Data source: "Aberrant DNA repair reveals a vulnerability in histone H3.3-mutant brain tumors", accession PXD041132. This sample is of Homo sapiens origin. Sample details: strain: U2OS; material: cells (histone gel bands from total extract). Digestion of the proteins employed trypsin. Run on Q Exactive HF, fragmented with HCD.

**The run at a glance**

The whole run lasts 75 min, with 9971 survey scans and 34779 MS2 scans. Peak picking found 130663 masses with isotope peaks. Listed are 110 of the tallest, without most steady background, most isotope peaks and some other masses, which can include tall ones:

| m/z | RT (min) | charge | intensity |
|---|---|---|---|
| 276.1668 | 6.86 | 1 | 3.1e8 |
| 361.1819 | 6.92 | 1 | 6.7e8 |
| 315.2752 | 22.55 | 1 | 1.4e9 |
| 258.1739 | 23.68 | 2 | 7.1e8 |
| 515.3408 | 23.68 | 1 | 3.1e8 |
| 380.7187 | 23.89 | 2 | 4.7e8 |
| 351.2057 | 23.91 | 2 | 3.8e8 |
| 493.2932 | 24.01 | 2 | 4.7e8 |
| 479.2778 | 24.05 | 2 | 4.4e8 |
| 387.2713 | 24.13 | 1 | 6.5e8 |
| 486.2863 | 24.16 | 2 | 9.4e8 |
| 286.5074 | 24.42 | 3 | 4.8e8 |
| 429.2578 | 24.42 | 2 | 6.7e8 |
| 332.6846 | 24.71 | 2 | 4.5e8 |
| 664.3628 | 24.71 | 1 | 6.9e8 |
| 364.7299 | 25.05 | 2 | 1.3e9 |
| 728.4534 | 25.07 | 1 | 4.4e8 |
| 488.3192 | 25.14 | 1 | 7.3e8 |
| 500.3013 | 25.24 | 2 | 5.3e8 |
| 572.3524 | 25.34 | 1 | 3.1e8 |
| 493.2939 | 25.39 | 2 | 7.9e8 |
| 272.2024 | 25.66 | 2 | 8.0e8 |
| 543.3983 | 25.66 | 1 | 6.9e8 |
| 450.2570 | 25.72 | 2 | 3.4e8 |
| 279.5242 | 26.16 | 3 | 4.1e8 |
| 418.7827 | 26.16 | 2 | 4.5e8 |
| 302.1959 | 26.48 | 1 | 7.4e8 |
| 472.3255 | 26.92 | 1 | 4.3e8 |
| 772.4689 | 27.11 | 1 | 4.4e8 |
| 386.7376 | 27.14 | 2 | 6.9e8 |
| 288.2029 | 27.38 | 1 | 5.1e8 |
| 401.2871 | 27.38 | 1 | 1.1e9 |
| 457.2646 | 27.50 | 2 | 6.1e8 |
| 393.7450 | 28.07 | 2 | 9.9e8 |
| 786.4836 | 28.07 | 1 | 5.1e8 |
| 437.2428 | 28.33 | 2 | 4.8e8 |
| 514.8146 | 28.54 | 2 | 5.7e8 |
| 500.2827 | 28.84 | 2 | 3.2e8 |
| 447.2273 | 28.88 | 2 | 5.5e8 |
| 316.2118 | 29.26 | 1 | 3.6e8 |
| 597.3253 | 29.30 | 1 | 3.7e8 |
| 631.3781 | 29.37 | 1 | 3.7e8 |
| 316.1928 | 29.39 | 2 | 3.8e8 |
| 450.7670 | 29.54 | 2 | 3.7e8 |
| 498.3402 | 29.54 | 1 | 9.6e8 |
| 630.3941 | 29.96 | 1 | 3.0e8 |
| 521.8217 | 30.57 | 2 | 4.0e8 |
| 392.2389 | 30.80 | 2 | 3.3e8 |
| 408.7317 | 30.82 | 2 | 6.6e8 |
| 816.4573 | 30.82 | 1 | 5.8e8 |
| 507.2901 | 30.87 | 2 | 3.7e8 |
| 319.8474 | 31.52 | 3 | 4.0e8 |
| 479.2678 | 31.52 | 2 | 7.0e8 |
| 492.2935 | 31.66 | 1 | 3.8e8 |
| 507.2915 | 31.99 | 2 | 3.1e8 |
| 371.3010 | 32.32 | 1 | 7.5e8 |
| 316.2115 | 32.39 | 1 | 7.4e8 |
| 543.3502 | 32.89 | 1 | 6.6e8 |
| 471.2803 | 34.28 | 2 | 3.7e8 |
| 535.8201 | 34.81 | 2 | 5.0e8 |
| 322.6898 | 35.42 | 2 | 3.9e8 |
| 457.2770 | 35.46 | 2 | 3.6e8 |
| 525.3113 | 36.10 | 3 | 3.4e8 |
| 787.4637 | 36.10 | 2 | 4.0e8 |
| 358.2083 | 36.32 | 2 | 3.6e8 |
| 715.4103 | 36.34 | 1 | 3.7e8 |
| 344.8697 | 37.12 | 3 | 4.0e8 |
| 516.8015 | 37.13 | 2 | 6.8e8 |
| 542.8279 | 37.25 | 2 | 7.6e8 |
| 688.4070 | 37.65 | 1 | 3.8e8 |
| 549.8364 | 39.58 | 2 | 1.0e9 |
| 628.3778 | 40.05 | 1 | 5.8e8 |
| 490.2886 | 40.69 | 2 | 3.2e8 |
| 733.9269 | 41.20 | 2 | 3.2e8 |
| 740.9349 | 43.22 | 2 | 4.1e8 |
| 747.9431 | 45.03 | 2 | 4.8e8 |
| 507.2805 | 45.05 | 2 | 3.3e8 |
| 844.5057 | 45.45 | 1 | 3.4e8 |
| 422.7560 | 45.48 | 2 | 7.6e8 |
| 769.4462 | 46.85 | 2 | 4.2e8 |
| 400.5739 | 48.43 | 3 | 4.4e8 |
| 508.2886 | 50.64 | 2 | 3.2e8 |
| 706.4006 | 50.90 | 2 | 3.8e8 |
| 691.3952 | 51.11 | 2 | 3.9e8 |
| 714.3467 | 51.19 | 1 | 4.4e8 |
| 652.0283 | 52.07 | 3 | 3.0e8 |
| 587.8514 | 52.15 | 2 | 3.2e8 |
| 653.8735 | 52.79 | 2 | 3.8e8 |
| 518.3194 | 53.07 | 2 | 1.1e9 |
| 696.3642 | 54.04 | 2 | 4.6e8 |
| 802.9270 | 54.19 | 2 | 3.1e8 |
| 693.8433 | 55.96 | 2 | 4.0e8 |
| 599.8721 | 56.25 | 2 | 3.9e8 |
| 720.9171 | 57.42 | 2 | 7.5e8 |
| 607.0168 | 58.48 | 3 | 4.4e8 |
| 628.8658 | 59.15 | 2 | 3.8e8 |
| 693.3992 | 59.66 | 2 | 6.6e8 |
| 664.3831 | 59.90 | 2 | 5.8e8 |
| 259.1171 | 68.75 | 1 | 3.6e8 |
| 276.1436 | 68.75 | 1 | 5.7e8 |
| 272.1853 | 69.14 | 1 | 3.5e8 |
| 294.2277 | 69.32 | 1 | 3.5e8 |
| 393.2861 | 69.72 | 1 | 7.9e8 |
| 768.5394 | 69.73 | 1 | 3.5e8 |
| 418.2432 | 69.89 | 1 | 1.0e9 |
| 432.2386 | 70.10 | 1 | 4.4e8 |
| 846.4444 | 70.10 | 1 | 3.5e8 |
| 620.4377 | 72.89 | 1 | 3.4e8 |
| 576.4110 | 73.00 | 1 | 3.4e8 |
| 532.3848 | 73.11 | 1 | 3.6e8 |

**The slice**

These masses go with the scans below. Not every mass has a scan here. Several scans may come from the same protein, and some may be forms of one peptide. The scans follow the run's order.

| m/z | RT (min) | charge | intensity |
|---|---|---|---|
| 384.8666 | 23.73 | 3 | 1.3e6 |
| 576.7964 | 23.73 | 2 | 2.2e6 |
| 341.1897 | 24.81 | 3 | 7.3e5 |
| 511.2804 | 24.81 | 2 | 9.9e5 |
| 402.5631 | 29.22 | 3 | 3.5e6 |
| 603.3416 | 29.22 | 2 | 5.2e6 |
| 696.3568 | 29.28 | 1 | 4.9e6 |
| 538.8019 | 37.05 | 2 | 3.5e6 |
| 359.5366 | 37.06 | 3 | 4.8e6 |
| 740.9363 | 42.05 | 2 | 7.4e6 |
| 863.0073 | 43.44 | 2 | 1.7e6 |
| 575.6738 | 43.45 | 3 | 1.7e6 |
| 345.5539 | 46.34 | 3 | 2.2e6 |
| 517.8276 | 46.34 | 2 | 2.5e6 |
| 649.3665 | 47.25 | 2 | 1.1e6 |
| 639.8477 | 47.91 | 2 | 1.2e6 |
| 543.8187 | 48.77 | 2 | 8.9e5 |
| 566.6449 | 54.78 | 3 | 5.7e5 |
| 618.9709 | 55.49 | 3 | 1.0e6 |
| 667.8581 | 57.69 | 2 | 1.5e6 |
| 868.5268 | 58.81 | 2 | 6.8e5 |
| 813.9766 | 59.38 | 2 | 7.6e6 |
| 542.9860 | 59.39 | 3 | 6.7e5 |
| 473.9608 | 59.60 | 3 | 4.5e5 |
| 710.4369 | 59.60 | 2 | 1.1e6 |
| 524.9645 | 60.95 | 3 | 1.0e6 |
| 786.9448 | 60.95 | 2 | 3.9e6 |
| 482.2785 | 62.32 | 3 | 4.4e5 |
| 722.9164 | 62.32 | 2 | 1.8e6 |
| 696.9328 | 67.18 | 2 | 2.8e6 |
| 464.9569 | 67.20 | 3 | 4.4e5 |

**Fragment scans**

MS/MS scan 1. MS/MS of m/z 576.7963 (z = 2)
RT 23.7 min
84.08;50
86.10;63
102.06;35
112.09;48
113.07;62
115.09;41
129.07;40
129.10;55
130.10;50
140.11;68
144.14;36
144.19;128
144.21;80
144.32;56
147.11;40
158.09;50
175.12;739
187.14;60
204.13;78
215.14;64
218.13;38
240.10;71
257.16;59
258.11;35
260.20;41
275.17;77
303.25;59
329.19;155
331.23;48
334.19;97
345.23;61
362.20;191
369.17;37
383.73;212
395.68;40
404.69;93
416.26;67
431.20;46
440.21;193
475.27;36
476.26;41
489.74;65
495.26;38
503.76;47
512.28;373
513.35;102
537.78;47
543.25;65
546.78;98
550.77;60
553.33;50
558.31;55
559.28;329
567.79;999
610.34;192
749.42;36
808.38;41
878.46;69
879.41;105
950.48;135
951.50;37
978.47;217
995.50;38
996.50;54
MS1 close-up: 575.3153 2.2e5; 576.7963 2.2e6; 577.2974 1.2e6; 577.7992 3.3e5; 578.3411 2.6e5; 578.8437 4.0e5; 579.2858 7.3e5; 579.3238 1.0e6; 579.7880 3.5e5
Proposed peptide: EQERGHAAVR
Confidence: 0.99
Alternatives: n/a
Protein: Large ribosomal subunit protein mL63 (MRPL57, Q9BQC6)
Fragment ions: y1 (175.12) | y3 (345.23) | y4 (416.26) | y5 (553.33) | y6 (610.34) | y7 2+ (383.73) | y9 2+ (512.28) | b2 (258.11) | b4 (543.25) | b6 2+ (369.17) | b7 (808.38) | b7 2+ (404.69) | b8 (879.41) | b8 2+ (440.21) | b9 (978.47) | b9 2+ (489.74) | y1-NH3 (158.09) | y2-NH3 (257.16) | y7-NH3 (749.42) | y8-NH3 (878.46) | y9-NH3 2+ (503.76) | b2-H2O (240.10) | b7-H2O 2+ (395.68) | b8-H2O 2+ (431.20) | a1 (102.06) | a9 (950.48) | precursor-H2O 2+ (567.79) | imm. R-NH3 (112.09)

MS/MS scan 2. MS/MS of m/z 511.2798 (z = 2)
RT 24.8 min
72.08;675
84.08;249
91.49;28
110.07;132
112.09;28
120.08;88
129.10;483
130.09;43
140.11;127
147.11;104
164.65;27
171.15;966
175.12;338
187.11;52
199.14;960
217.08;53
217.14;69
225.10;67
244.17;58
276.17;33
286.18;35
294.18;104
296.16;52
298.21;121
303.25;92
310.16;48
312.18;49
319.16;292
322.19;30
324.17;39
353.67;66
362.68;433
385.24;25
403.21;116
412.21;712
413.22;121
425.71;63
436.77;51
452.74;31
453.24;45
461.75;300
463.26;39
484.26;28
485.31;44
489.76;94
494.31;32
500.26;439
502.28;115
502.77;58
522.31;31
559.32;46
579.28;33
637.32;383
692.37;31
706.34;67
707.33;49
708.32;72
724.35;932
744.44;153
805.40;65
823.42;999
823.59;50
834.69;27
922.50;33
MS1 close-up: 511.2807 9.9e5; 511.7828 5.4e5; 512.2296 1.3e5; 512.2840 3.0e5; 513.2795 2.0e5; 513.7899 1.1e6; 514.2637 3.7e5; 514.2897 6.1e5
Proposed peptide: VVVSHSTHR
Confidence: 0.99
Alternatives: n/a
Protein: Eukaryotic translation initiation factor 3 subunit M (EIF3M, Q7L2H7)
Fragment ions: y1 (175.12) | y2 (312.18) | y3 (413.22) | y4 (500.26) | y5 (637.32) | y5 2+ (319.16) | y6 (724.35) | y6 2+ (362.68) | y7 (823.42) | y7 2+ (412.21) | y8 (922.50) | y8 2+ (461.75) | b2 (199.14) | b3 (298.21) | b4 (385.24) | b5 (522.31) | y5-H2O 2+ (310.16) | y6-H2O (706.34) | y6-NH3 (707.33) | y6-H2O 2+ (353.67) | y7-H2O (805.40) | y7-H2O 2+ (403.21) | y8-NH3 2+ (453.24) | b7-H2O (692.37) | a2 (171.15) | a5 (494.31) | precursor-H2O 2+ (502.28) | precursor-NH3 2+ (502.77) | internal-VS (187.11) | internal-SH (225.10) | internal-VVS (286.18) | internal-VSH (324.17) | imm. V (72.08) | imm. H (110.07) | imm. R-NH3 (112.09)

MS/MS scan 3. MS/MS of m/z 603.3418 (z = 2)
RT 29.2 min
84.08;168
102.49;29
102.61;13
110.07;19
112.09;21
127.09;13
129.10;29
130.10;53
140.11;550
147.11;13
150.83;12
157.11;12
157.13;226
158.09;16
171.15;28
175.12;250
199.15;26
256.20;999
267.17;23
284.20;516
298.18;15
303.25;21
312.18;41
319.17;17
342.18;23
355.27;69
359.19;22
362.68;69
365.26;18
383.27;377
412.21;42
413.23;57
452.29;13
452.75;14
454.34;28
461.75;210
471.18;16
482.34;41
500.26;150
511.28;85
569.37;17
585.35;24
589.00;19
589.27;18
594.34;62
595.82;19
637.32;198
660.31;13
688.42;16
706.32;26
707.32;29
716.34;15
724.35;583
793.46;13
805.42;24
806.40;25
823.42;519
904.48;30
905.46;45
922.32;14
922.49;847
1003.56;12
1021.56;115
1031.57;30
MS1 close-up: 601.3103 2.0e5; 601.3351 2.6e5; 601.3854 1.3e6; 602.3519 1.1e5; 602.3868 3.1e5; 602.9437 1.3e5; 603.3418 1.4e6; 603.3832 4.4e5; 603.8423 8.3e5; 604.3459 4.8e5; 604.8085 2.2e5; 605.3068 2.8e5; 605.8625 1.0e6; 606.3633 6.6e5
Compared with scan 2, the neutral mass is about 184.12 Da heavier. Shared peaks include that scan's y5, y5 2+, y6, y6 2+, y7, y7 2+, y8 and y8 2+. Moved by the same mass: that scan's b2 to 383.27 (b3 here), b3 to 482.34 (b4 here), b4 to 569.37 (b5 here).
Proposed peptide: K[Propionyl]VVVSHSTHR
Confidence: 0.75
Alternatives: [Propionyl]-KVVVSHSTHR (prob. 0.10)
The site of the modification is ambiguous.
Protein: Eukaryotic translation initiation factor 3 subunit M (EIF3M, Q7L2H7)
Fragment ions under the best match: y1 (175.12) | y2 (312.18) | y3 (413.23) | y4 (500.26) | y5 (637.32) | y5 2+ (319.17) | y6 (724.35) | y6 2+ (362.68) | y7 (823.42) | y7 2+ (412.21) | y8 (922.49) | y8 2+ (461.75) | y9 (1021.56) | y9 2+ (511.28) | b2 (284.20) | b3 (383.27) | b4 (482.34) | b5 (569.37) | b7 (793.46) | b9 (1031.57) | y1-H2O (157.11) | y1-NH3 (158.09) | y6-NH3 (707.32) | y7-H2O (805.42) | y8-H2O (904.48) | y8-NH3 (905.46) | y8-H2O 2+ (452.75) | b2-NH3 (267.17) | b3-H2O (365.26) | b6-H2O (688.42) | a1 (157.13) | a2 (256.20) | a3 (355.27) | a4 (454.34) | a9 (1003.56) | precursor-H2O 2+ (594.34) | internal-VV-CO (171.15) | internal-VV (199.15) | imm. H (110.07) | imm. R-NH3 (112.09)

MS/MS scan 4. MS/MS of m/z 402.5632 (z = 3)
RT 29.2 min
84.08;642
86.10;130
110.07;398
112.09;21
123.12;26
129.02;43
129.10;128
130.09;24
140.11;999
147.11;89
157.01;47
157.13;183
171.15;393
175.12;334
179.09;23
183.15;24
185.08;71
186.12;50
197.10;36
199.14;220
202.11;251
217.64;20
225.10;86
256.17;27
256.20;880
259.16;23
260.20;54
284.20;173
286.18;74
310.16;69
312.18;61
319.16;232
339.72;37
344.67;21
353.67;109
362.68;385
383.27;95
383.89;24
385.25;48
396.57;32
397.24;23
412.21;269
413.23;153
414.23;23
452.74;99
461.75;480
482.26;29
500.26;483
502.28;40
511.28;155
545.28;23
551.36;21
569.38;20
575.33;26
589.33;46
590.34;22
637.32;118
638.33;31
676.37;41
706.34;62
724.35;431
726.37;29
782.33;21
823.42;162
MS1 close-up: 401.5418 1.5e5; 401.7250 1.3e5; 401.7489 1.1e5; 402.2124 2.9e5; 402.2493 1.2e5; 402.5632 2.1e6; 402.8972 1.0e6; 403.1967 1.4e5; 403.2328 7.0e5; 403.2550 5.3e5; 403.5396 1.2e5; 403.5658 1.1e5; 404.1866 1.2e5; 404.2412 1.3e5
Relative to scan 2, this peptide measures about 184.12 Da heavier. The peaks in common include scan 2's y4, y5, y5 2+, y6, y6 2+, y7, y7 2+ and y8 2+. Shifted by that mass: that scan's b2 to 383.27 (b3 here).
Proposed peptide: K[Propionyl]VVVSHSTHR
Confidence: 0.90
Alternatives: n/a
Protein: Eukaryotic translation initiation factor 3 subunit M (EIF3M, Q7L2H7)
Fragment ions: y1 (175.12) | y2 (312.18) | y3 (413.23) | y4 (500.26) | y5 (637.32) | y5 2+ (319.16) | y6 (724.35) | y6 2+ (362.68) | y7 (823.42) | y7 2+ (412.21) | y8 2+ (461.75) | y9 2+ (511.28) | b2 (284.20) | b3 (383.27) | b7 2+ (397.24) | y5-H2O 2+ (310.16) | y6-H2O (706.34) | y6-H2O 2+ (353.67) | y8-H2O 2+ (452.74) | y9-H2O 2+ (502.28) | a1 (157.13) | a2 (256.20) | internal-VV-CO (171.15) | internal-SH-CO (197.10) | internal-VV (199.14) | internal-SH (225.10) | internal-VVS (286.18) | internal-VVVS (385.25) | imm. H (110.07) | imm. R-NH3 (112.09)

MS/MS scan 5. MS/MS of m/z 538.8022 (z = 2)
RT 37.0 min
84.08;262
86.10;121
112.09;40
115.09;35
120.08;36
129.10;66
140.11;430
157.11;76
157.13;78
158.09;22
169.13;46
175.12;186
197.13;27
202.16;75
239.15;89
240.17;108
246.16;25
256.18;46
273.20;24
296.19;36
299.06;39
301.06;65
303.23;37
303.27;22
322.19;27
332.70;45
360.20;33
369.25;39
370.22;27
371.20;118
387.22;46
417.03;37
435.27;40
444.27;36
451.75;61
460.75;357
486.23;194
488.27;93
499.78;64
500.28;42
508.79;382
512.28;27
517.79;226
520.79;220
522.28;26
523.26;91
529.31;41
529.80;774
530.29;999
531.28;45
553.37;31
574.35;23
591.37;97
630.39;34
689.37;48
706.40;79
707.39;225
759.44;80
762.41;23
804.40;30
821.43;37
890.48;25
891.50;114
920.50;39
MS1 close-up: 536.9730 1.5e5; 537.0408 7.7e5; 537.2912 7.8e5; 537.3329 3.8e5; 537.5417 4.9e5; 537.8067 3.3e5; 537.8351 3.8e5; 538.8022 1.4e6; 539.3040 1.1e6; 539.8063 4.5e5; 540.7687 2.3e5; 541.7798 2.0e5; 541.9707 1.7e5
Proposed peptide: VRDDLRFR
Confidence: 0.95
Alternatives: n/a
Protein: Adenylosuccinate lyase (ADSL, P30566)
Fragment ions: y1 (175.12) | y2 (322.19) | y4 (591.37) | y4 2+ (296.19) | y5 (706.40) | y6 (821.43) | b2 (256.18) | b3 (371.20) | b4 (486.23) | b7 2+ (451.75) | y1-H2O (157.11) | y1-NH3 (158.09) | y4-NH3 (574.35) | y5-NH3 (689.37) | y6-NH3 (804.40) | b2-NH3 (239.15) | precursor-H2O 2+ (529.80) | precursor-NH3 2+ (530.29) | imm. L/I (86.10) | imm. R-NH3 (112.09) | imm. F (120.08)

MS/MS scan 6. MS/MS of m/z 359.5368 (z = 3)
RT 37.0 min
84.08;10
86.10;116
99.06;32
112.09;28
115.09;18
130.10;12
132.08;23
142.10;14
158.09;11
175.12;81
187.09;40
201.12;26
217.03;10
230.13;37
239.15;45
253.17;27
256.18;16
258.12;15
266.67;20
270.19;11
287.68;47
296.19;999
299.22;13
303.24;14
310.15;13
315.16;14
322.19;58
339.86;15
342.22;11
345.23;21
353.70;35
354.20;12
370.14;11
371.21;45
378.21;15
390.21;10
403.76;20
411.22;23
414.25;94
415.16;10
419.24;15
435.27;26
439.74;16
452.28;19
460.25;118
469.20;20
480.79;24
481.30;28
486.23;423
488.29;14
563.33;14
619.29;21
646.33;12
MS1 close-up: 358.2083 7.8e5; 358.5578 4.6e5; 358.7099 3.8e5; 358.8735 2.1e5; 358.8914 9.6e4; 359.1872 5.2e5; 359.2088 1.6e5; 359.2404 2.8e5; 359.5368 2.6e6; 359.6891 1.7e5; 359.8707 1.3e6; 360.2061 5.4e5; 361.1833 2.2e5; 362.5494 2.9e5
The same neutral mass as scan 5, in a different charge state and at about the same time. Shared peaks include scan 5's b2, b3, b4, y1, y2 and y4 2+.
Proposed peptide: VRDDLRFR
Confidence: 0.99
Alternatives: n/a
Protein: Adenylosuccinate lyase (ADSL, P30566)
Fragment ions: y1 (175.12) | y2 (322.19) | y4 2+ (296.19) | y5 2+ (353.70) | y6 2+ (411.22) | b2 (256.18) | b3 (371.21) | b4 (486.23) | b6 2+ (378.21) | y1-NH3 (158.09) | y4-NH3 2+ (287.68) | b2-NH3 (239.15) | b4-NH3 (469.20) | internal-LR (270.19) | imm. L/I (86.10) | imm. R-NH3 (112.09)

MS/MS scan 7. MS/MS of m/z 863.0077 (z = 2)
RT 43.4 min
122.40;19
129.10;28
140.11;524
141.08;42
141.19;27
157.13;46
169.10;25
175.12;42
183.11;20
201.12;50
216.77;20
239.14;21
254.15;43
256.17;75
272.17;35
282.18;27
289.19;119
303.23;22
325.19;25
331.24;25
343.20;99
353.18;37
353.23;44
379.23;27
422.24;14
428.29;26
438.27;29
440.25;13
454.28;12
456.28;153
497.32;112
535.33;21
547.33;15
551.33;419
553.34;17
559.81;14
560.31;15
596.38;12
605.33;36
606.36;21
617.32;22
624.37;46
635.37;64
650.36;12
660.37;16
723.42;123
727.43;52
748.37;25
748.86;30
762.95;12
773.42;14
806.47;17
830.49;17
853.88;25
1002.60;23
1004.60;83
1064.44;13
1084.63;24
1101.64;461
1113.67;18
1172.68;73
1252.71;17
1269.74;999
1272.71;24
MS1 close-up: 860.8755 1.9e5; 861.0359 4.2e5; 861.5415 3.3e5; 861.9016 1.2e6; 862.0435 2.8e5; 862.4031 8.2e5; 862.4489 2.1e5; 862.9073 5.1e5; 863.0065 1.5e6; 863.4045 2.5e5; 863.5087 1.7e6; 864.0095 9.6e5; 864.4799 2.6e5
Proposed peptide: LSAK[Propionyl]PAPPK[Propionyl]PEPKPR
Confidence: 0.90
Alternatives: n/a
Protein: High mobility group nucleosome-binding domain-containing protein 3 (HMGN3, Q15651)
Fragment ions: y1 (175.12) | y2 (272.17) | y4 (497.32) | y6 (723.42) | y7 2+ (454.28) | y8 (1004.60) | y9 (1101.64) | y9 2+ (551.33) | y10 (1172.68) | y11 (1269.74) | y11 2+ (635.37) | y13 2+ (762.95) | y14 2+ (806.47) | b2 (201.12) | b4 (456.28) | b5 (553.34) | b6 (624.37) | b9 (1002.60) | b13 2+ (727.43) | y11-NH3 (1252.71) | b2-H2O (183.11) | b3-H2O (254.15) | b4-H2O (438.27) | b5-H2O (535.33) | b6-H2O (606.36) | a4 (428.29) | a6 (596.38) | internal-PA (169.10) | internal-AK[Propionyl] (256.17) | internal-K[Propionyl]P (282.18) | internal-SAK[Propionyl]-H2O (325.19) | internal-SAK[Propionyl] (343.20) | internal-PPK[Propionyl] (379.23) | internal-SAK[Propionyl]P (440.25) | internal-PAPPK[Propionyl] (547.33) | internal-PPK[Propionyl]PE (605.33)

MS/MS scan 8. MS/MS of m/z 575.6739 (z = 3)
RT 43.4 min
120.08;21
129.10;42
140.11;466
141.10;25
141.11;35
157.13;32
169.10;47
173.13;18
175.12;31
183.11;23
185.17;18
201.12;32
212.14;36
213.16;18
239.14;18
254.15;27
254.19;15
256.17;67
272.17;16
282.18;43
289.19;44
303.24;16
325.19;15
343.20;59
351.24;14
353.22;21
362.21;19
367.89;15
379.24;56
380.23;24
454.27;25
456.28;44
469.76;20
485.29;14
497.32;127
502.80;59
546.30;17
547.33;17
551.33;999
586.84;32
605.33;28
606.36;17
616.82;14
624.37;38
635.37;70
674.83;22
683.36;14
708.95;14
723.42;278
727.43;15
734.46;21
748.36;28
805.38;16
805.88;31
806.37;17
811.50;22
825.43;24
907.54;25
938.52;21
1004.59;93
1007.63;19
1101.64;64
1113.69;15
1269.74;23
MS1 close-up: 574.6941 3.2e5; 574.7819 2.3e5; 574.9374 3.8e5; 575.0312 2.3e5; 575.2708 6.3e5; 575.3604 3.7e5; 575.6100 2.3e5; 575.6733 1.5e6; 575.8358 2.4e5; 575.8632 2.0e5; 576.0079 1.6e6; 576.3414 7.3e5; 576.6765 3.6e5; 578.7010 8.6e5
Same neutral mass as scan 7, in a different charge state and at about the same time. Shared peaks include scan 7's y4, y6, y7 2+, y8, y9, y9 2+, y11 and y11 2+.
Proposed peptide: LSAK[Propionyl]PAPPK[Propionyl]PEPKPR
Confidence: 0.90
Alternatives: n/a
Protein: High mobility group nucleosome-binding domain-containing protein 3 (HMGN3, Q15651)
Fragment ions: y1 (175.12) | y2 (272.17) | y4 (497.32) | y6 (723.42) | y6 2+ (362.21) | y7 (907.54) | y7 2+ (454.27) | y8 (1004.59) | y8 2+ (502.80) | y9 (1101.64) | y9 2+ (551.33) | y10 2+ (586.84) | y11 (1269.74) | y11 2+ (635.37) | y12 3+ (485.29) | b2 (201.12) | b4 (456.28) | b6 (624.37) | b2-H2O (183.11) | b3-H2O (254.15) | a2 (173.13) | internal-PA-CO (141.10) | internal-PA (169.10) | internal-K[Propionyl]P-CO (254.19) | internal-AK[Propionyl] (256.17) | internal-K[Propionyl]P (282.18) | internal-SAK[Propionyl]-H2O (325.19) | internal-SAK[Propionyl] (343.20) | internal-PPK[Propionyl] (379.24) | internal-PAPPK[Propionyl] (547.33) | internal-PPK[Propionyl]PE (605.33)

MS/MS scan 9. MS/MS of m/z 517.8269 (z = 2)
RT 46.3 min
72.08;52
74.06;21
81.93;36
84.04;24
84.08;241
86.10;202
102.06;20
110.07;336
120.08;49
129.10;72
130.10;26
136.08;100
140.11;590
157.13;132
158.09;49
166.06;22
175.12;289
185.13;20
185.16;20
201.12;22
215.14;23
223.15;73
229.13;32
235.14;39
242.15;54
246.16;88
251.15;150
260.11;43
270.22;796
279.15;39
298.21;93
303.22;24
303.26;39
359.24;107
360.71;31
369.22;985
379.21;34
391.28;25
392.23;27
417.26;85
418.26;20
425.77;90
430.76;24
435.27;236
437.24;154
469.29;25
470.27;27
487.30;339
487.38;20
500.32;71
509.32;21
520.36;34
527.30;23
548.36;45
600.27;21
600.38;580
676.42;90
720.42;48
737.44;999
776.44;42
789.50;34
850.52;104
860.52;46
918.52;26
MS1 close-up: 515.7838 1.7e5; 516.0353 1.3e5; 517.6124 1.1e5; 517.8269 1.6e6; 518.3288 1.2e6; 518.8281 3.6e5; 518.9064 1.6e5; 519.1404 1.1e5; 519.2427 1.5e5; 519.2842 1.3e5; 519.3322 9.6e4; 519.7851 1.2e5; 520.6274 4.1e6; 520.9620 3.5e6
Proposed peptide: K[Propionyl]IHLQIAR
Confidence: 0.85
Alternatives: [Propionyl]-KIHLQIAR (prob. 0.05)
The site of the modification is ambiguous.
Protein: DNA-directed RNA polymerase II subunit GRINL1A, isoforms 4/5 (POLR2M, Q6EEV4)
Fragment ions under the best match: y1 (175.12) | y2 (246.16) | y3 (359.24) | y4 (487.30) | y5 (600.38) | y6 (737.44) | y6 2+ (369.22) | y7 (850.52) | y7 2+ (425.77) | b2 (298.21) | b3 (435.27) | b4 (548.36) | b5 (676.42) | b6 (789.50) | y1-NH3 (158.09) | y2-NH3 (229.13) | y4-H2O (469.29) | y4-NH3 (470.27) | y6-NH3 (720.42) | y6-NH3 2+ (360.71) | b3-H2O (417.26) | a1 (157.13) | a2 (270.22) | a4 (520.36) | precursor-NH3 2+ (509.32) | internal-IA (185.13) | internal-IH-CO (223.15) | internal-LQ (242.15) | internal-IH (251.15) | internal-HLQ (379.21) | imm. Q-NH3 (84.04) | imm. L/I (86.10) | imm. H (110.07)

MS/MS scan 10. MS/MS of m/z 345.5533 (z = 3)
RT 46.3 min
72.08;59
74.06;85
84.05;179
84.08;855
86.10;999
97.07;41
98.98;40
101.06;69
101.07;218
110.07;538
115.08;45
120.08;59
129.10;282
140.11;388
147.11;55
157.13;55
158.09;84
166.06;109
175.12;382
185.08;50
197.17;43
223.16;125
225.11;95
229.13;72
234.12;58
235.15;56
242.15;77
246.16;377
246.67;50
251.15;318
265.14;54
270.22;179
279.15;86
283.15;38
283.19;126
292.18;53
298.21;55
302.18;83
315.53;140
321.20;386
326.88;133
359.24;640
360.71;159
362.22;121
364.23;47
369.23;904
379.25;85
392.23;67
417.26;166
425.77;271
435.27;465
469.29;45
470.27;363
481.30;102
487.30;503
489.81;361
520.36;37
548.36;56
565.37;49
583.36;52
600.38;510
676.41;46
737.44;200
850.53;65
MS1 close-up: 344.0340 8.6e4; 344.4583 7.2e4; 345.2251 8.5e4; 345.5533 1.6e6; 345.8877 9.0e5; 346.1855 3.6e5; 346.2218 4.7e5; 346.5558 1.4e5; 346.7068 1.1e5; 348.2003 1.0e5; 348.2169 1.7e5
The same neutral mass as scan 9, in a different charge state and at about the same time. Recurring here: scan 9's y2, y3, y4, y5, y6, y6 2+, y7 and y7 2+.
Proposed peptide: K[Propionyl]IHLQIAR
Confidence: 0.55
Alternatives: [Propionyl]-KIHLQIAR (prob. 0.30)
The site of the modification is ambiguous.
Protein: DNA-directed RNA polymerase II subunit GRINL1A, isoforms 4/5 (POLR2M, Q6EEV4)
Fragment ions under the best match: y1 (175.12) | y2 (246.16) | y3 (359.24) | y4 (487.30) | y5 (600.38) | y6 (737.44) | y6 2+ (369.23) | y7 (850.53) | y7 2+ (425.77) | b2 (298.21) | b3 (435.27) | b4 (548.36) | b5 (676.41) | y1-NH3 (158.09) | y2-NH3 (229.13) | y4-H2O (469.29) | y4-NH3 (470.27) | y5-NH3 (583.36) | y5-NH3 2+ (292.18) | y6-NH3 2+ (360.71) | b3-H2O (417.26) | a1 (157.13) | a2 (270.22) | a4 (520.36) | internal-IH-CO (223.16) | internal-LQ (242.15) | internal-IH (251.15) | internal-IHL (364.23) | imm. Q-NH3 (84.05) | imm. L/I (86.10) | imm. Q (101.07) | imm. H (110.07)

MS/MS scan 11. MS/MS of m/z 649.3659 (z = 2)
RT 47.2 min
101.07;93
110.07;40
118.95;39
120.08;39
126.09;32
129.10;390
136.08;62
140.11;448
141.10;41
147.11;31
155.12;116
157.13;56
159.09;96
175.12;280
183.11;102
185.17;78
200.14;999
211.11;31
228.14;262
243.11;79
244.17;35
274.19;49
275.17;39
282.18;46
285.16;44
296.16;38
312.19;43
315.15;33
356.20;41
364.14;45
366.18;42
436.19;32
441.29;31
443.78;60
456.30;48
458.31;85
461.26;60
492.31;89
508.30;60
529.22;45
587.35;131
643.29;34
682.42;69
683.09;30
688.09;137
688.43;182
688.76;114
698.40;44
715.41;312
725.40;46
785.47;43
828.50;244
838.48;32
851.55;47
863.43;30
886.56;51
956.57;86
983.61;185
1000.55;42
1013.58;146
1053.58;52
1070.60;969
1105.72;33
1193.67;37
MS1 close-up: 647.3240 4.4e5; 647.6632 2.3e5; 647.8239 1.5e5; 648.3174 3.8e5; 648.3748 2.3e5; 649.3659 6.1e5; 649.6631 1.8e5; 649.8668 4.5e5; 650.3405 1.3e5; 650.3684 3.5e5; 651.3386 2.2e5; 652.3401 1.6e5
Proposed peptide: NIGGQIQEK[Propionyl]VR
Confidence: 0.90
Alternatives: n/a
Protein: Protein unc-45 homolog A (UNC45A, Q9H3U1)
Fragment ions: y1 (175.12) | y2 (274.19) | y3 (458.31) | y4 (587.35) | y5 (715.41) | y6 (828.50) | y8 (1013.58) | y9 (1070.60) | b2 (228.14) | b3 (285.16) | y3-NH3 (441.29) | y9-NH3 (1053.58) | b2-NH3 (211.11) | a2 (200.14) | internal-GGQ (243.11) | internal-IGGQ (356.20) | imm. Q (101.07)

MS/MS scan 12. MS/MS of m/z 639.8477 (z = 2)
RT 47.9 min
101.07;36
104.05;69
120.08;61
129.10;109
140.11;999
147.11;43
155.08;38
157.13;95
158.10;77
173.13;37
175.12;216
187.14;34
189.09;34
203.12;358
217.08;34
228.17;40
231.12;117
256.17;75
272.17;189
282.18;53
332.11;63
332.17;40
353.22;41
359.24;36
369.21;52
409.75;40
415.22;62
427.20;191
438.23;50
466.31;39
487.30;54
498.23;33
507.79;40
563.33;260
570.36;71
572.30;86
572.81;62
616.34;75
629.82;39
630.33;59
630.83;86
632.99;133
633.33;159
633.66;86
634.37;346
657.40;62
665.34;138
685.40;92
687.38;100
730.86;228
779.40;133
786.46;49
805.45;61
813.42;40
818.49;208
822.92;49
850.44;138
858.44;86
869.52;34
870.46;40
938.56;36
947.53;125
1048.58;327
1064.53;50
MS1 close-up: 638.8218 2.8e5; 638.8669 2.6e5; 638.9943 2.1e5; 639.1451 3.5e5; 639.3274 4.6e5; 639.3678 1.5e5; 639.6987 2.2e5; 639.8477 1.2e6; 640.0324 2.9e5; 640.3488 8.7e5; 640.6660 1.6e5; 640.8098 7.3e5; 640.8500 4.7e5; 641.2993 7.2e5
Proposed peptide: MVTEK[Propionyl]AGFK[Propionyl]R
Confidence: 0.90
Alternatives: n/a
Protein: Adenylosuccinate lyase (ADSL, P30566)
Fragment ions: y1 (175.12) | y2 (359.24) | y4 (563.33) | y5 (634.37) | y6 (818.49) | y6 2+ (409.75) | y7 (947.53) | y8 (1048.58) | b2 (231.12) | b3 (332.17) | a2 (203.12) | internal-TEK[Propionyl] (415.22) | imm. M (104.05) | imm. F (120.08)

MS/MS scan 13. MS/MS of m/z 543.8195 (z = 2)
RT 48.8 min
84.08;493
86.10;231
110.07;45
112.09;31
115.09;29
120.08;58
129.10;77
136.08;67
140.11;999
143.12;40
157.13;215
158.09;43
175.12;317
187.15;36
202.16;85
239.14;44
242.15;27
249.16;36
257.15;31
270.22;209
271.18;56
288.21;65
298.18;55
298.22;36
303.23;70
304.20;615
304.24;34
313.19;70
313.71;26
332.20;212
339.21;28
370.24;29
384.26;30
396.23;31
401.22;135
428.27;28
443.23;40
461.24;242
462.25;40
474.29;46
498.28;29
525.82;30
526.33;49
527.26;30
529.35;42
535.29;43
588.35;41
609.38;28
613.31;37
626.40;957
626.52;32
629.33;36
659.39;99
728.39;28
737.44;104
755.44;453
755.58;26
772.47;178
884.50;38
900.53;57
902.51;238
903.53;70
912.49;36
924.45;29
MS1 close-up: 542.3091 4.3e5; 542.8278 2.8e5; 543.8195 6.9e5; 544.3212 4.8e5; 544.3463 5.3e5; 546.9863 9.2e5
Proposed peptide: K[Propionyl]FEPGK[Propionyl]LR
Confidence: 0.90
Alternatives: n/a
Protein: Calponin-1 (CNN1, P51911)
Fragment ions: y1 (175.12) | y2 (288.21) | y4 (529.35) | y5 (626.40) | y5 2+ (313.71) | y6 (755.44) | y7 (902.51) | b2 (332.20) | b3 (461.24) | y1-NH3 (158.09) | y2-NH3 (271.18) | y5-NH3 (609.38) | y6-H2O (737.44) | y7-H2O (884.50) | b3-H2O (443.23) | a1 (157.13) | a2 (304.20) | internal-GK[Propionyl] (242.15) | internal-K[Propionyl]L-CO (270.22) | internal-K[Propionyl]L (298.22) | internal-PGK[Propionyl] (339.21) | imm. L/I (86.10) | imm. R-NH3 (112.09) | imm. F (120.08)

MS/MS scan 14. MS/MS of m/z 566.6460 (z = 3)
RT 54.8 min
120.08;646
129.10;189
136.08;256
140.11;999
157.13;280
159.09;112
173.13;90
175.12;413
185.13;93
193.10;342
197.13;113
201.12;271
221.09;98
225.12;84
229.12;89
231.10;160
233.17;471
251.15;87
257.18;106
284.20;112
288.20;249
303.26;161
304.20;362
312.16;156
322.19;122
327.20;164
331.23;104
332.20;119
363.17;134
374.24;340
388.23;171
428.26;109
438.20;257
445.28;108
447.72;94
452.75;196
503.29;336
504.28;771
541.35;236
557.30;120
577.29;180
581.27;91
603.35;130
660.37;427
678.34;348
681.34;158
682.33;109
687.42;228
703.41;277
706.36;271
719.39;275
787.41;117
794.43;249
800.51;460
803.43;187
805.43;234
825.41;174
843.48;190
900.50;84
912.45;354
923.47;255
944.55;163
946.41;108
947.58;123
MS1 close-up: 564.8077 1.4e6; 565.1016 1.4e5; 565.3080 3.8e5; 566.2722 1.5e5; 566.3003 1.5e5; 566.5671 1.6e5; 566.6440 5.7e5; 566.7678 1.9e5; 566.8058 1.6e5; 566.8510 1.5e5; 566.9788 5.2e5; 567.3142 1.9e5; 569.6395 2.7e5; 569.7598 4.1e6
Proposed peptide: unknown

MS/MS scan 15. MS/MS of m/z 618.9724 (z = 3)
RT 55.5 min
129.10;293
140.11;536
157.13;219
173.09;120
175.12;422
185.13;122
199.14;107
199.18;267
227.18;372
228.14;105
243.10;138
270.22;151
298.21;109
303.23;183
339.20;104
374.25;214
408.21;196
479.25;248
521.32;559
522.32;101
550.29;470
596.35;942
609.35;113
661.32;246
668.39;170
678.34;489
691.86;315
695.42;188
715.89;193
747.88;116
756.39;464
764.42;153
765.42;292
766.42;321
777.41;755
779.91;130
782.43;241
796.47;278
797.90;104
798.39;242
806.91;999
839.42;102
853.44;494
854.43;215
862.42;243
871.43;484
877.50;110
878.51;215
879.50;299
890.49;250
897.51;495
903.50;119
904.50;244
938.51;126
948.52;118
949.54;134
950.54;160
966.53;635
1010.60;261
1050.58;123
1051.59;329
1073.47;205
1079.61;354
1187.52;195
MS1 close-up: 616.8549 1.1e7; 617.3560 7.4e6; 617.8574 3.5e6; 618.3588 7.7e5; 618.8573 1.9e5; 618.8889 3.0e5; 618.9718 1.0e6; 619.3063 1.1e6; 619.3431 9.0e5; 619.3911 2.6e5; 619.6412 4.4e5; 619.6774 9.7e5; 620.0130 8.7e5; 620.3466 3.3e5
Proposed peptide: [Acetyl]-AETEERSLDNFFAKR
Confidence: 0.99
Alternatives: n/a
Protein: Protein CDV3 homolog (CDV3, Q9UKY7)
Fragment ions: y1 (175.12) | y3 (374.25) | y4 (521.32) | y5 (668.39) | y6 (782.43) | y11 2+ (691.86) | y12 2+ (756.39) | y13 2+ (806.91) | y14 2+ (871.43) | b2 (243.10) | b9 (1073.47) | b10 (1187.52) | y13-H2O 2+ (797.90) | y13-NH3 2+ (798.39) | y14-H2O 2+ (862.42)

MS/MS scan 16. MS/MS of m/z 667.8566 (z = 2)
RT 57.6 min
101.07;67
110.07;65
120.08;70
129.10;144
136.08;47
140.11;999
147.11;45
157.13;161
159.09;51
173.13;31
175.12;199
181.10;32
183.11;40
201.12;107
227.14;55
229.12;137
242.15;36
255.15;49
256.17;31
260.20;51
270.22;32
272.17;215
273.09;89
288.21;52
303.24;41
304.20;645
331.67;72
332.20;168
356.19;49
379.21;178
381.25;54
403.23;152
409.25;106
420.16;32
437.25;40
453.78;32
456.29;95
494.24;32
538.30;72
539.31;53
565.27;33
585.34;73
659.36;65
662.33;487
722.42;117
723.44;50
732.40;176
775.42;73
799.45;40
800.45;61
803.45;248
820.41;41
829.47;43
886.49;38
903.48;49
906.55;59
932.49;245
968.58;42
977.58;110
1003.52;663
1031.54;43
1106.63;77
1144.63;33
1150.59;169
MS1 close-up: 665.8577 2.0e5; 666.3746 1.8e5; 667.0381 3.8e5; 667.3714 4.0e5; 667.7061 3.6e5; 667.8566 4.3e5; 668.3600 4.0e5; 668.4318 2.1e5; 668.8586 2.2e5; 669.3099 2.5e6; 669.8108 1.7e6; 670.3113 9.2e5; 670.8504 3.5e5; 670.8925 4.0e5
Proposed peptide: K[Propionyl]FAEAFEAIPR
Confidence: 0.90
Alternatives: n/a
Protein: T-complex protein 1 subunit theta (CCT8, P50990)
Fragment ions: y1 (175.12) | y2 (272.17) | y4 (456.29) | y5 (585.34) | y6 (732.40) | y7 (803.45) | y8 (932.49) | y9 (1003.52) | y10 (1150.59) | b2 (332.20) | b3 (403.23) | y2-NH3 (255.15) | a1 (157.13) | a2 (304.20) | imm. F (120.08)

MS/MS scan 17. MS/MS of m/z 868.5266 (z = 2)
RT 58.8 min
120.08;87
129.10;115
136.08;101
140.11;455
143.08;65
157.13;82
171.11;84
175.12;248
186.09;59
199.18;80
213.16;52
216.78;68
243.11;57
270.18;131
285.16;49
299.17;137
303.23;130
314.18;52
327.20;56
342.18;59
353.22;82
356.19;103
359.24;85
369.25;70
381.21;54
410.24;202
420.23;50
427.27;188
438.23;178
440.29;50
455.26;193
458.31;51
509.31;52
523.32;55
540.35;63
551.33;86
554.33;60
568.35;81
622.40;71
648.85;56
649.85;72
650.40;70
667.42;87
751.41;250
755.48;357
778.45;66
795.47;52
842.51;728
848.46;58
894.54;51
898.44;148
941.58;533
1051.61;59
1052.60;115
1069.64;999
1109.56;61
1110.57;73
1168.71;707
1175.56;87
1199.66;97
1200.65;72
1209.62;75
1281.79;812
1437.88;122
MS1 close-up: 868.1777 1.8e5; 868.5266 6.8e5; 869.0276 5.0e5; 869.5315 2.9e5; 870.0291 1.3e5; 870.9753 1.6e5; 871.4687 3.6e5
Proposed peptide: LGQGVLVQVSPSLVK[Propionyl]R
Confidence: 0.90
Alternatives: n/a
Protein: Exosome complex component RRP4 (EXOSC2, Q13868)
Fragment ions: y1 (175.12) | y2 (359.24) | y3 (458.31) | y6 (755.48) | y7 (842.51) | y8 (941.58) | y9 (1069.64) | y10 (1168.71) | y11 (1281.79) | y13 (1437.88) | b2 (171.11) | b3 (299.17) | b4 (356.19) | b5 (455.26) | b6 (568.35) | b7 (667.42) | b8 (795.47) | b9 (894.54) | y9-NH3 (1052.60) | b5-NH3 (438.23) | b6-NH3 (551.33) | b8-NH3 (778.45) | a5 (427.27) | a6 (540.35) | internal-GQ (186.09) | internal-VL (213.16) | internal-GQG (243.11) | internal-GVL (270.18) | internal-QGV (285.16) | internal-VQV (327.20) | internal-GQGV (342.18) | internal-GVLV (369.25) | internal-VLVQ (440.29)

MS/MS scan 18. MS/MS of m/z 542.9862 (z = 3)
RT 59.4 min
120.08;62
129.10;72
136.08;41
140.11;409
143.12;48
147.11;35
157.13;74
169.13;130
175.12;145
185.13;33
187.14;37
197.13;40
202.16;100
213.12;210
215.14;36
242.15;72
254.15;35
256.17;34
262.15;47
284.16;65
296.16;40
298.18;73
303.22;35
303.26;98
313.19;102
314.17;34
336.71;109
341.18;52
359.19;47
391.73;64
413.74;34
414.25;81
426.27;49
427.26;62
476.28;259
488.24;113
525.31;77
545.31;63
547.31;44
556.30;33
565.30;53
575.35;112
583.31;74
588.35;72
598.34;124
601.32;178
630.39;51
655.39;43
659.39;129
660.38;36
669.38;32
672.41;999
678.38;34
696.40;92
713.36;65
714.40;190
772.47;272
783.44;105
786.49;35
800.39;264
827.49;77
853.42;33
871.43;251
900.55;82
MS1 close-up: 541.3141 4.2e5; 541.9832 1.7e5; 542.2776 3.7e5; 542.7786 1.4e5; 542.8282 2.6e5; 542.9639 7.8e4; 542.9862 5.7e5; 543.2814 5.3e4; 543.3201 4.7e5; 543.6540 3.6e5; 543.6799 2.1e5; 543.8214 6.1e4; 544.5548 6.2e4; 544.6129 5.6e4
Proposed peptide: SSK[Propionyl]ELLLQPVTISR
Confidence: 0.85
Alternatives: n/a
Protein: Actin-related protein 2/3 complex subunit 4 (ARPC4, P59998)
Fragment ions: y1 (175.12) | y2 (262.15) | y4 (476.28) | y5 (575.35) | y6 (672.41) | y6 2+ (336.71) | b3 (359.19) | b4 (488.24) | b5 (601.32) | b6 (714.40) | b7 (827.49) | b7 2+ (414.25) | y6-NH3 (655.39) | y7-NH3 (783.44) | y7-H2O 2+ (391.73) | b3-H2O (341.18) | b5-H2O (583.31) | internal-PV-CO (169.13) | internal-TI-CO (187.14) | internal-PV (197.13) | internal-TI (215.14) | internal-LQ (242.15) | internal-K[Propionyl]E-H2O (296.16) | internal-PVT (298.18) | internal-K[Propionyl]E (314.17) | internal-K[Propionyl]EL (427.26)

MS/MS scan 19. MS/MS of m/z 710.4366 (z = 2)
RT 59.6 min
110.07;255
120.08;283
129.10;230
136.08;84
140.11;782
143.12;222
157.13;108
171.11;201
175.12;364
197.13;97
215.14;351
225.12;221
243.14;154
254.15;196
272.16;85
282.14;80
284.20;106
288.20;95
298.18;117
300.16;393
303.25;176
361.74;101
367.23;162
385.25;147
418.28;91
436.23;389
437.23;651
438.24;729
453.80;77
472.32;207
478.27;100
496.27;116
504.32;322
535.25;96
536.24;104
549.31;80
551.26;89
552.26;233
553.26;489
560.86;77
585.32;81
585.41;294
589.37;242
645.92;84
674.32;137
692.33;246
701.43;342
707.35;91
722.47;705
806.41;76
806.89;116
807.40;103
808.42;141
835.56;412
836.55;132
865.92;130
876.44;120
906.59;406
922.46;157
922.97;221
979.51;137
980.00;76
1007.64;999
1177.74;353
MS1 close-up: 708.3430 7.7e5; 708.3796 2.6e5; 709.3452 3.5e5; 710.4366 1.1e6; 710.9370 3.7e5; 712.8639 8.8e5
Proposed peptide: ELGITALHIK[Propionyl]LR
Confidence: 0.90
Alternatives: n/a
Protein: Small ribosomal subunit protein uS11 (RPS14, P62263)
Fragment ions: y1 (175.12) | y2 (288.20) | y3 (472.32) | y4 (585.41) | y5 (722.47) | y6 2+ (418.28) | y7 (906.59) | y7 2+ (453.80) | y8 (1007.64) | y8 2+ (504.32) | y9 2+ (560.86) | y10 (1177.74) | y10 2+ (589.37) | y11 2+ (645.92) | b2 (243.14) | b3 (300.16) | b6 (585.32) | b2-H2O (225.12) | b3-H2O (282.14) | b5-H2O (496.27) | a2 (215.14) | a3 (272.16) | precursor-H2O 2+ (701.43) | internal-LG-CO (143.12) | internal-LG (171.11) | internal-LGI (284.20) | internal-LGIT (385.25) | imm. H (110.07)

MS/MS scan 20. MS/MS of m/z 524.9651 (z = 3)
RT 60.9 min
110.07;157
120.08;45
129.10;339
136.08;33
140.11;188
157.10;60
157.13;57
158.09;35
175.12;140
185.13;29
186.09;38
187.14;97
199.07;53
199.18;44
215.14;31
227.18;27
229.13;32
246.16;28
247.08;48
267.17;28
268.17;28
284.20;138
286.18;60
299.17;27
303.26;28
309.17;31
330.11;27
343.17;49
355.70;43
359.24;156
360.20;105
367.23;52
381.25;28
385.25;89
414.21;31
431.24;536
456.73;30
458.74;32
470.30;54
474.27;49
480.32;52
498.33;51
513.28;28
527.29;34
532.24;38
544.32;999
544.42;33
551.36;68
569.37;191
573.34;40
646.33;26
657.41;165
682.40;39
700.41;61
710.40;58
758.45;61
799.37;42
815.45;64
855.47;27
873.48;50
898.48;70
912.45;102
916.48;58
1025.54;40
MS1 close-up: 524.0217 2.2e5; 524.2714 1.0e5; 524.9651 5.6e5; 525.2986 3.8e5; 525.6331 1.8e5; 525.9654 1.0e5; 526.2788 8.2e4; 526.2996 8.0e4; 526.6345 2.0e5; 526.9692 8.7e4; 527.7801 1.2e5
Proposed peptide: VK[Propionyl]TLAMDTILANAR
Confidence: 0.85
Alternatives: n/a
Protein: Glucosamine-6-phosphate deaminase 1 (GNPDA1, P46926)
Fragment ions: y1 (175.12) | y2 (246.16) | y3 (360.20) | y4 (431.24) | y5 (544.32) | y6 (657.41) | y7 (758.45) | y8 (873.48) | b2 (284.20) | b3 (385.25) | b4 (498.33) | b5 (569.37) | b6 (700.41) | b7 (815.45) | b8 (916.48) | b8 2+ (458.74) | y1-NH3 (158.09) | y2-NH3 (229.13) | y3-NH3 (343.17) | y4-NH3 (414.21) | y5-NH3 (527.29) | y8-H2O (855.47) | b2-NH3 (267.17) | b3-H2O (367.23) | b4-H2O (480.32) | b5-H2O (551.36) | b6-H2O (682.40) | b8-H2O (898.48) | internal-LA-CO (157.13) | internal-LA (185.13) | internal-AN (186.09) | internal-TL-CO (187.14) | internal-IL-CO (199.18) | internal-TL (215.14) | internal-IL (227.18) | internal-MD (247.08) | internal-K[Propionyl]T-H2O (268.17) | internal-K[Propionyl]T (286.18) | internal-LAN (299.17) | internal-K[Propionyl]TLA (470.30)

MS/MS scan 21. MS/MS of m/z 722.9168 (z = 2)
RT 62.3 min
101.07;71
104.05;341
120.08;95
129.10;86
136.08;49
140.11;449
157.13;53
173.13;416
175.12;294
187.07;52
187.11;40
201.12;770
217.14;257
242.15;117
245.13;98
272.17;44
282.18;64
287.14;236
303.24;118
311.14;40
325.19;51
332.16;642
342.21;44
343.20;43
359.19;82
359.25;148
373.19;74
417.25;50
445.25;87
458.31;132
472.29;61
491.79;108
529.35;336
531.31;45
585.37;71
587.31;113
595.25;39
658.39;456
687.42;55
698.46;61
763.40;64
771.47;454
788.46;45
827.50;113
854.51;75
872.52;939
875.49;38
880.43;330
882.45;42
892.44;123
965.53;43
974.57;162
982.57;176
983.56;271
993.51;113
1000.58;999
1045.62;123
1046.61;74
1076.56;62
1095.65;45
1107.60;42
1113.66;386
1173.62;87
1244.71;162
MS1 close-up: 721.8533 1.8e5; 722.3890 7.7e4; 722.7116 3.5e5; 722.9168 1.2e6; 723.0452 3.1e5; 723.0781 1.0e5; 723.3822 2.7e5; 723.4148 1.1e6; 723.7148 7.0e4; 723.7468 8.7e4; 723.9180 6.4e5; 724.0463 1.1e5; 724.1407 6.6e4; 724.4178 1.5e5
Proposed peptide: SLMIQTLEAVK[Propionyl]R
Confidence: 0.90
Alternatives: n/a
Protein: Small ribosomal subunit protein uS7m (MRPS7, Q9Y2R9)
Fragment ions: y1 (175.12) | y3 (458.31) | y4 (529.35) | y5 (658.39) | y6 (771.47) | y7 (872.52) | y8 (1000.58) | y9 (1113.66) | y10 (1244.71) | b2 (201.12) | b3 (332.16) | b4 (445.25) | y2-NH3 (342.21) | y7-H2O (854.51) | y8-H2O (982.57) | y8-NH3 (983.56) | y8-H2O 2+ (491.79) | y9-H2O (1095.65) | a2 (173.13) | a4 (417.25) | internal-LM-CO (217.14) | internal-IQ (242.15) | internal-LM (245.13) | internal-IQT-H2O (325.19) | internal-IQT (343.20) | internal-MIQ (373.19) | imm. Q (101.07) | imm. M (104.05)

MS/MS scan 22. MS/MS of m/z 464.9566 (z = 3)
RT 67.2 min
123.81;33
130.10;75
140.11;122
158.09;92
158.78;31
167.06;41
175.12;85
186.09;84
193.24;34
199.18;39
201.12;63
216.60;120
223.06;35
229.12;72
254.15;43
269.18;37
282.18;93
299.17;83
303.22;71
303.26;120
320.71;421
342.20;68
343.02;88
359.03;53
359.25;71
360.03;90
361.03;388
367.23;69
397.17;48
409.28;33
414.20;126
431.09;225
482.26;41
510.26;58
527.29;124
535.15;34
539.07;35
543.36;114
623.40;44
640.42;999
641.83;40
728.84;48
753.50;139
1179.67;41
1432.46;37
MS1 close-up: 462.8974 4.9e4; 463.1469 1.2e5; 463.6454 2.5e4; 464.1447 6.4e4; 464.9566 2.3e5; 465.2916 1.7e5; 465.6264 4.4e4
Proposed peptide: NALDLLLPK[Propionyl]LAR
Confidence: 0.90
Alternatives: n/a
Protein: Adenylosuccinate lyase (ADSL, P30566)
Fragment ions: y1 (175.12) | y3 (359.25) | y4 (543.36) | y5 (640.42) | y5 2+ (320.71) | y6 (753.50) | b2 (186.09) | b3 (299.17) | b4 (414.20) | b5 (527.29) | y5-NH3 (623.40) | b4-NH3 (397.17) | b5-NH3 (510.26) | a2 (158.09) | internal-LD-CO (201.12) | internal-LD (229.12) | internal-PK[Propionyl] (282.18) | internal-LDL (342.20)

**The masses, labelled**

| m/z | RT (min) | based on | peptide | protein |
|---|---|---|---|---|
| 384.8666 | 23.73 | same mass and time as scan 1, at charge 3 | EQERGHAAVR | MRPL57 |
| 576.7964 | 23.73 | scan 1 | EQERGHAAVR | MRPL57 |
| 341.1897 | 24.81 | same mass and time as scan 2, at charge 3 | VVVSHSTHR | EIF3M |
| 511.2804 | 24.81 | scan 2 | VVVSHSTHR | EIF3M |
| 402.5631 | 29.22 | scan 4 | K[Propionyl]VVVSHSTHR | EIF3M |
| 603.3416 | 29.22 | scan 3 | K[Propionyl]VVVSHSTHR (site uncertain) | EIF3M |
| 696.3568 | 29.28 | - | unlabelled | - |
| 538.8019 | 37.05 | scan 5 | VRDDLRFR | ADSL |
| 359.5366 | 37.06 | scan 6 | VRDDLRFR | ADSL |
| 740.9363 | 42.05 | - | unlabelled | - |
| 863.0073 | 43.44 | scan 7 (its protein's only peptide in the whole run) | LSAK[Propionyl]PAPPK[Propionyl]PEPKPR | HMGN3 (rests on one peptide) |
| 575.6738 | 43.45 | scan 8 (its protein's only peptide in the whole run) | LSAK[Propionyl]PAPPK[Propionyl]PEPKPR | HMGN3 (rests on one peptide) |
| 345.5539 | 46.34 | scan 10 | K[Propionyl]IHLQIAR (site uncertain) | POLR2M |
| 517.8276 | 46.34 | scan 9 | K[Propionyl]IHLQIAR (site uncertain) | POLR2M |
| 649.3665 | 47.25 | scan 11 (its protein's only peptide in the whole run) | NIGGQIQEK[Propionyl]VR | UNC45A (rests on one peptide) |
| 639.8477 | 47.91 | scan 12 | MVTEK[Propionyl]AGFK[Propionyl]R | ADSL |
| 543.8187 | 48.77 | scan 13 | K[Propionyl]FEPGK[Propionyl]LR | CNN1 |
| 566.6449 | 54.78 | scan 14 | unlabelled | - |
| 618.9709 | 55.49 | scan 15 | [Acetyl]-AETEERSLDNFFAKR | CDV3 |
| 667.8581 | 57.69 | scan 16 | K[Propionyl]FAEAFEAIPR | CCT8 |
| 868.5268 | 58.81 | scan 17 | LGQGVLVQVSPSLVK[Propionyl]R | EXOSC2 |
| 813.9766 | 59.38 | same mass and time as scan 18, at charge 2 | SSK[Propionyl]ELLLQPVTISR | ARPC4 |
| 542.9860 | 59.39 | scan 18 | SSK[Propionyl]ELLLQPVTISR | ARPC4 |
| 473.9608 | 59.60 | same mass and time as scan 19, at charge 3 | ELGITALHIK[Propionyl]LR | RPS14 |
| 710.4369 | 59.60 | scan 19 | ELGITALHIK[Propionyl]LR | RPS14 |
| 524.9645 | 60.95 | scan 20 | VK[Propionyl]TLAMDTILANAR | GNPDA1 |
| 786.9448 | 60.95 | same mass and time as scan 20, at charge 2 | VK[Propionyl]TLAMDTILANAR | GNPDA1 |
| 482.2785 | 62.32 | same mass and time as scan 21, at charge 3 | SLMIQTLEAVK[Propionyl]R | MRPS7 |
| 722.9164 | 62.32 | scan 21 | SLMIQTLEAVK[Propionyl]R | MRPS7 |
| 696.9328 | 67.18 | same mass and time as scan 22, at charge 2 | NALDLLLPK[Propionyl]LAR | ADSL |
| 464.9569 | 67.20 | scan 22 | NALDLLLPK[Propionyl]LAR | ADSL |

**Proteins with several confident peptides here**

- Scans 2, 3 and 4: 2 peptides of Eukaryotic translation initiation factor 3 subunit M (EIF3M, Q7L2H7). These scans cover residues 331-340 of its 374 residues.
- Scans 5, 6, 12 and 22: 3 peptides of Adenylosuccinate lyase (ADSL, P30566). These scans cover residues 126-137, 189-196 and 225-234 of its 484 residues.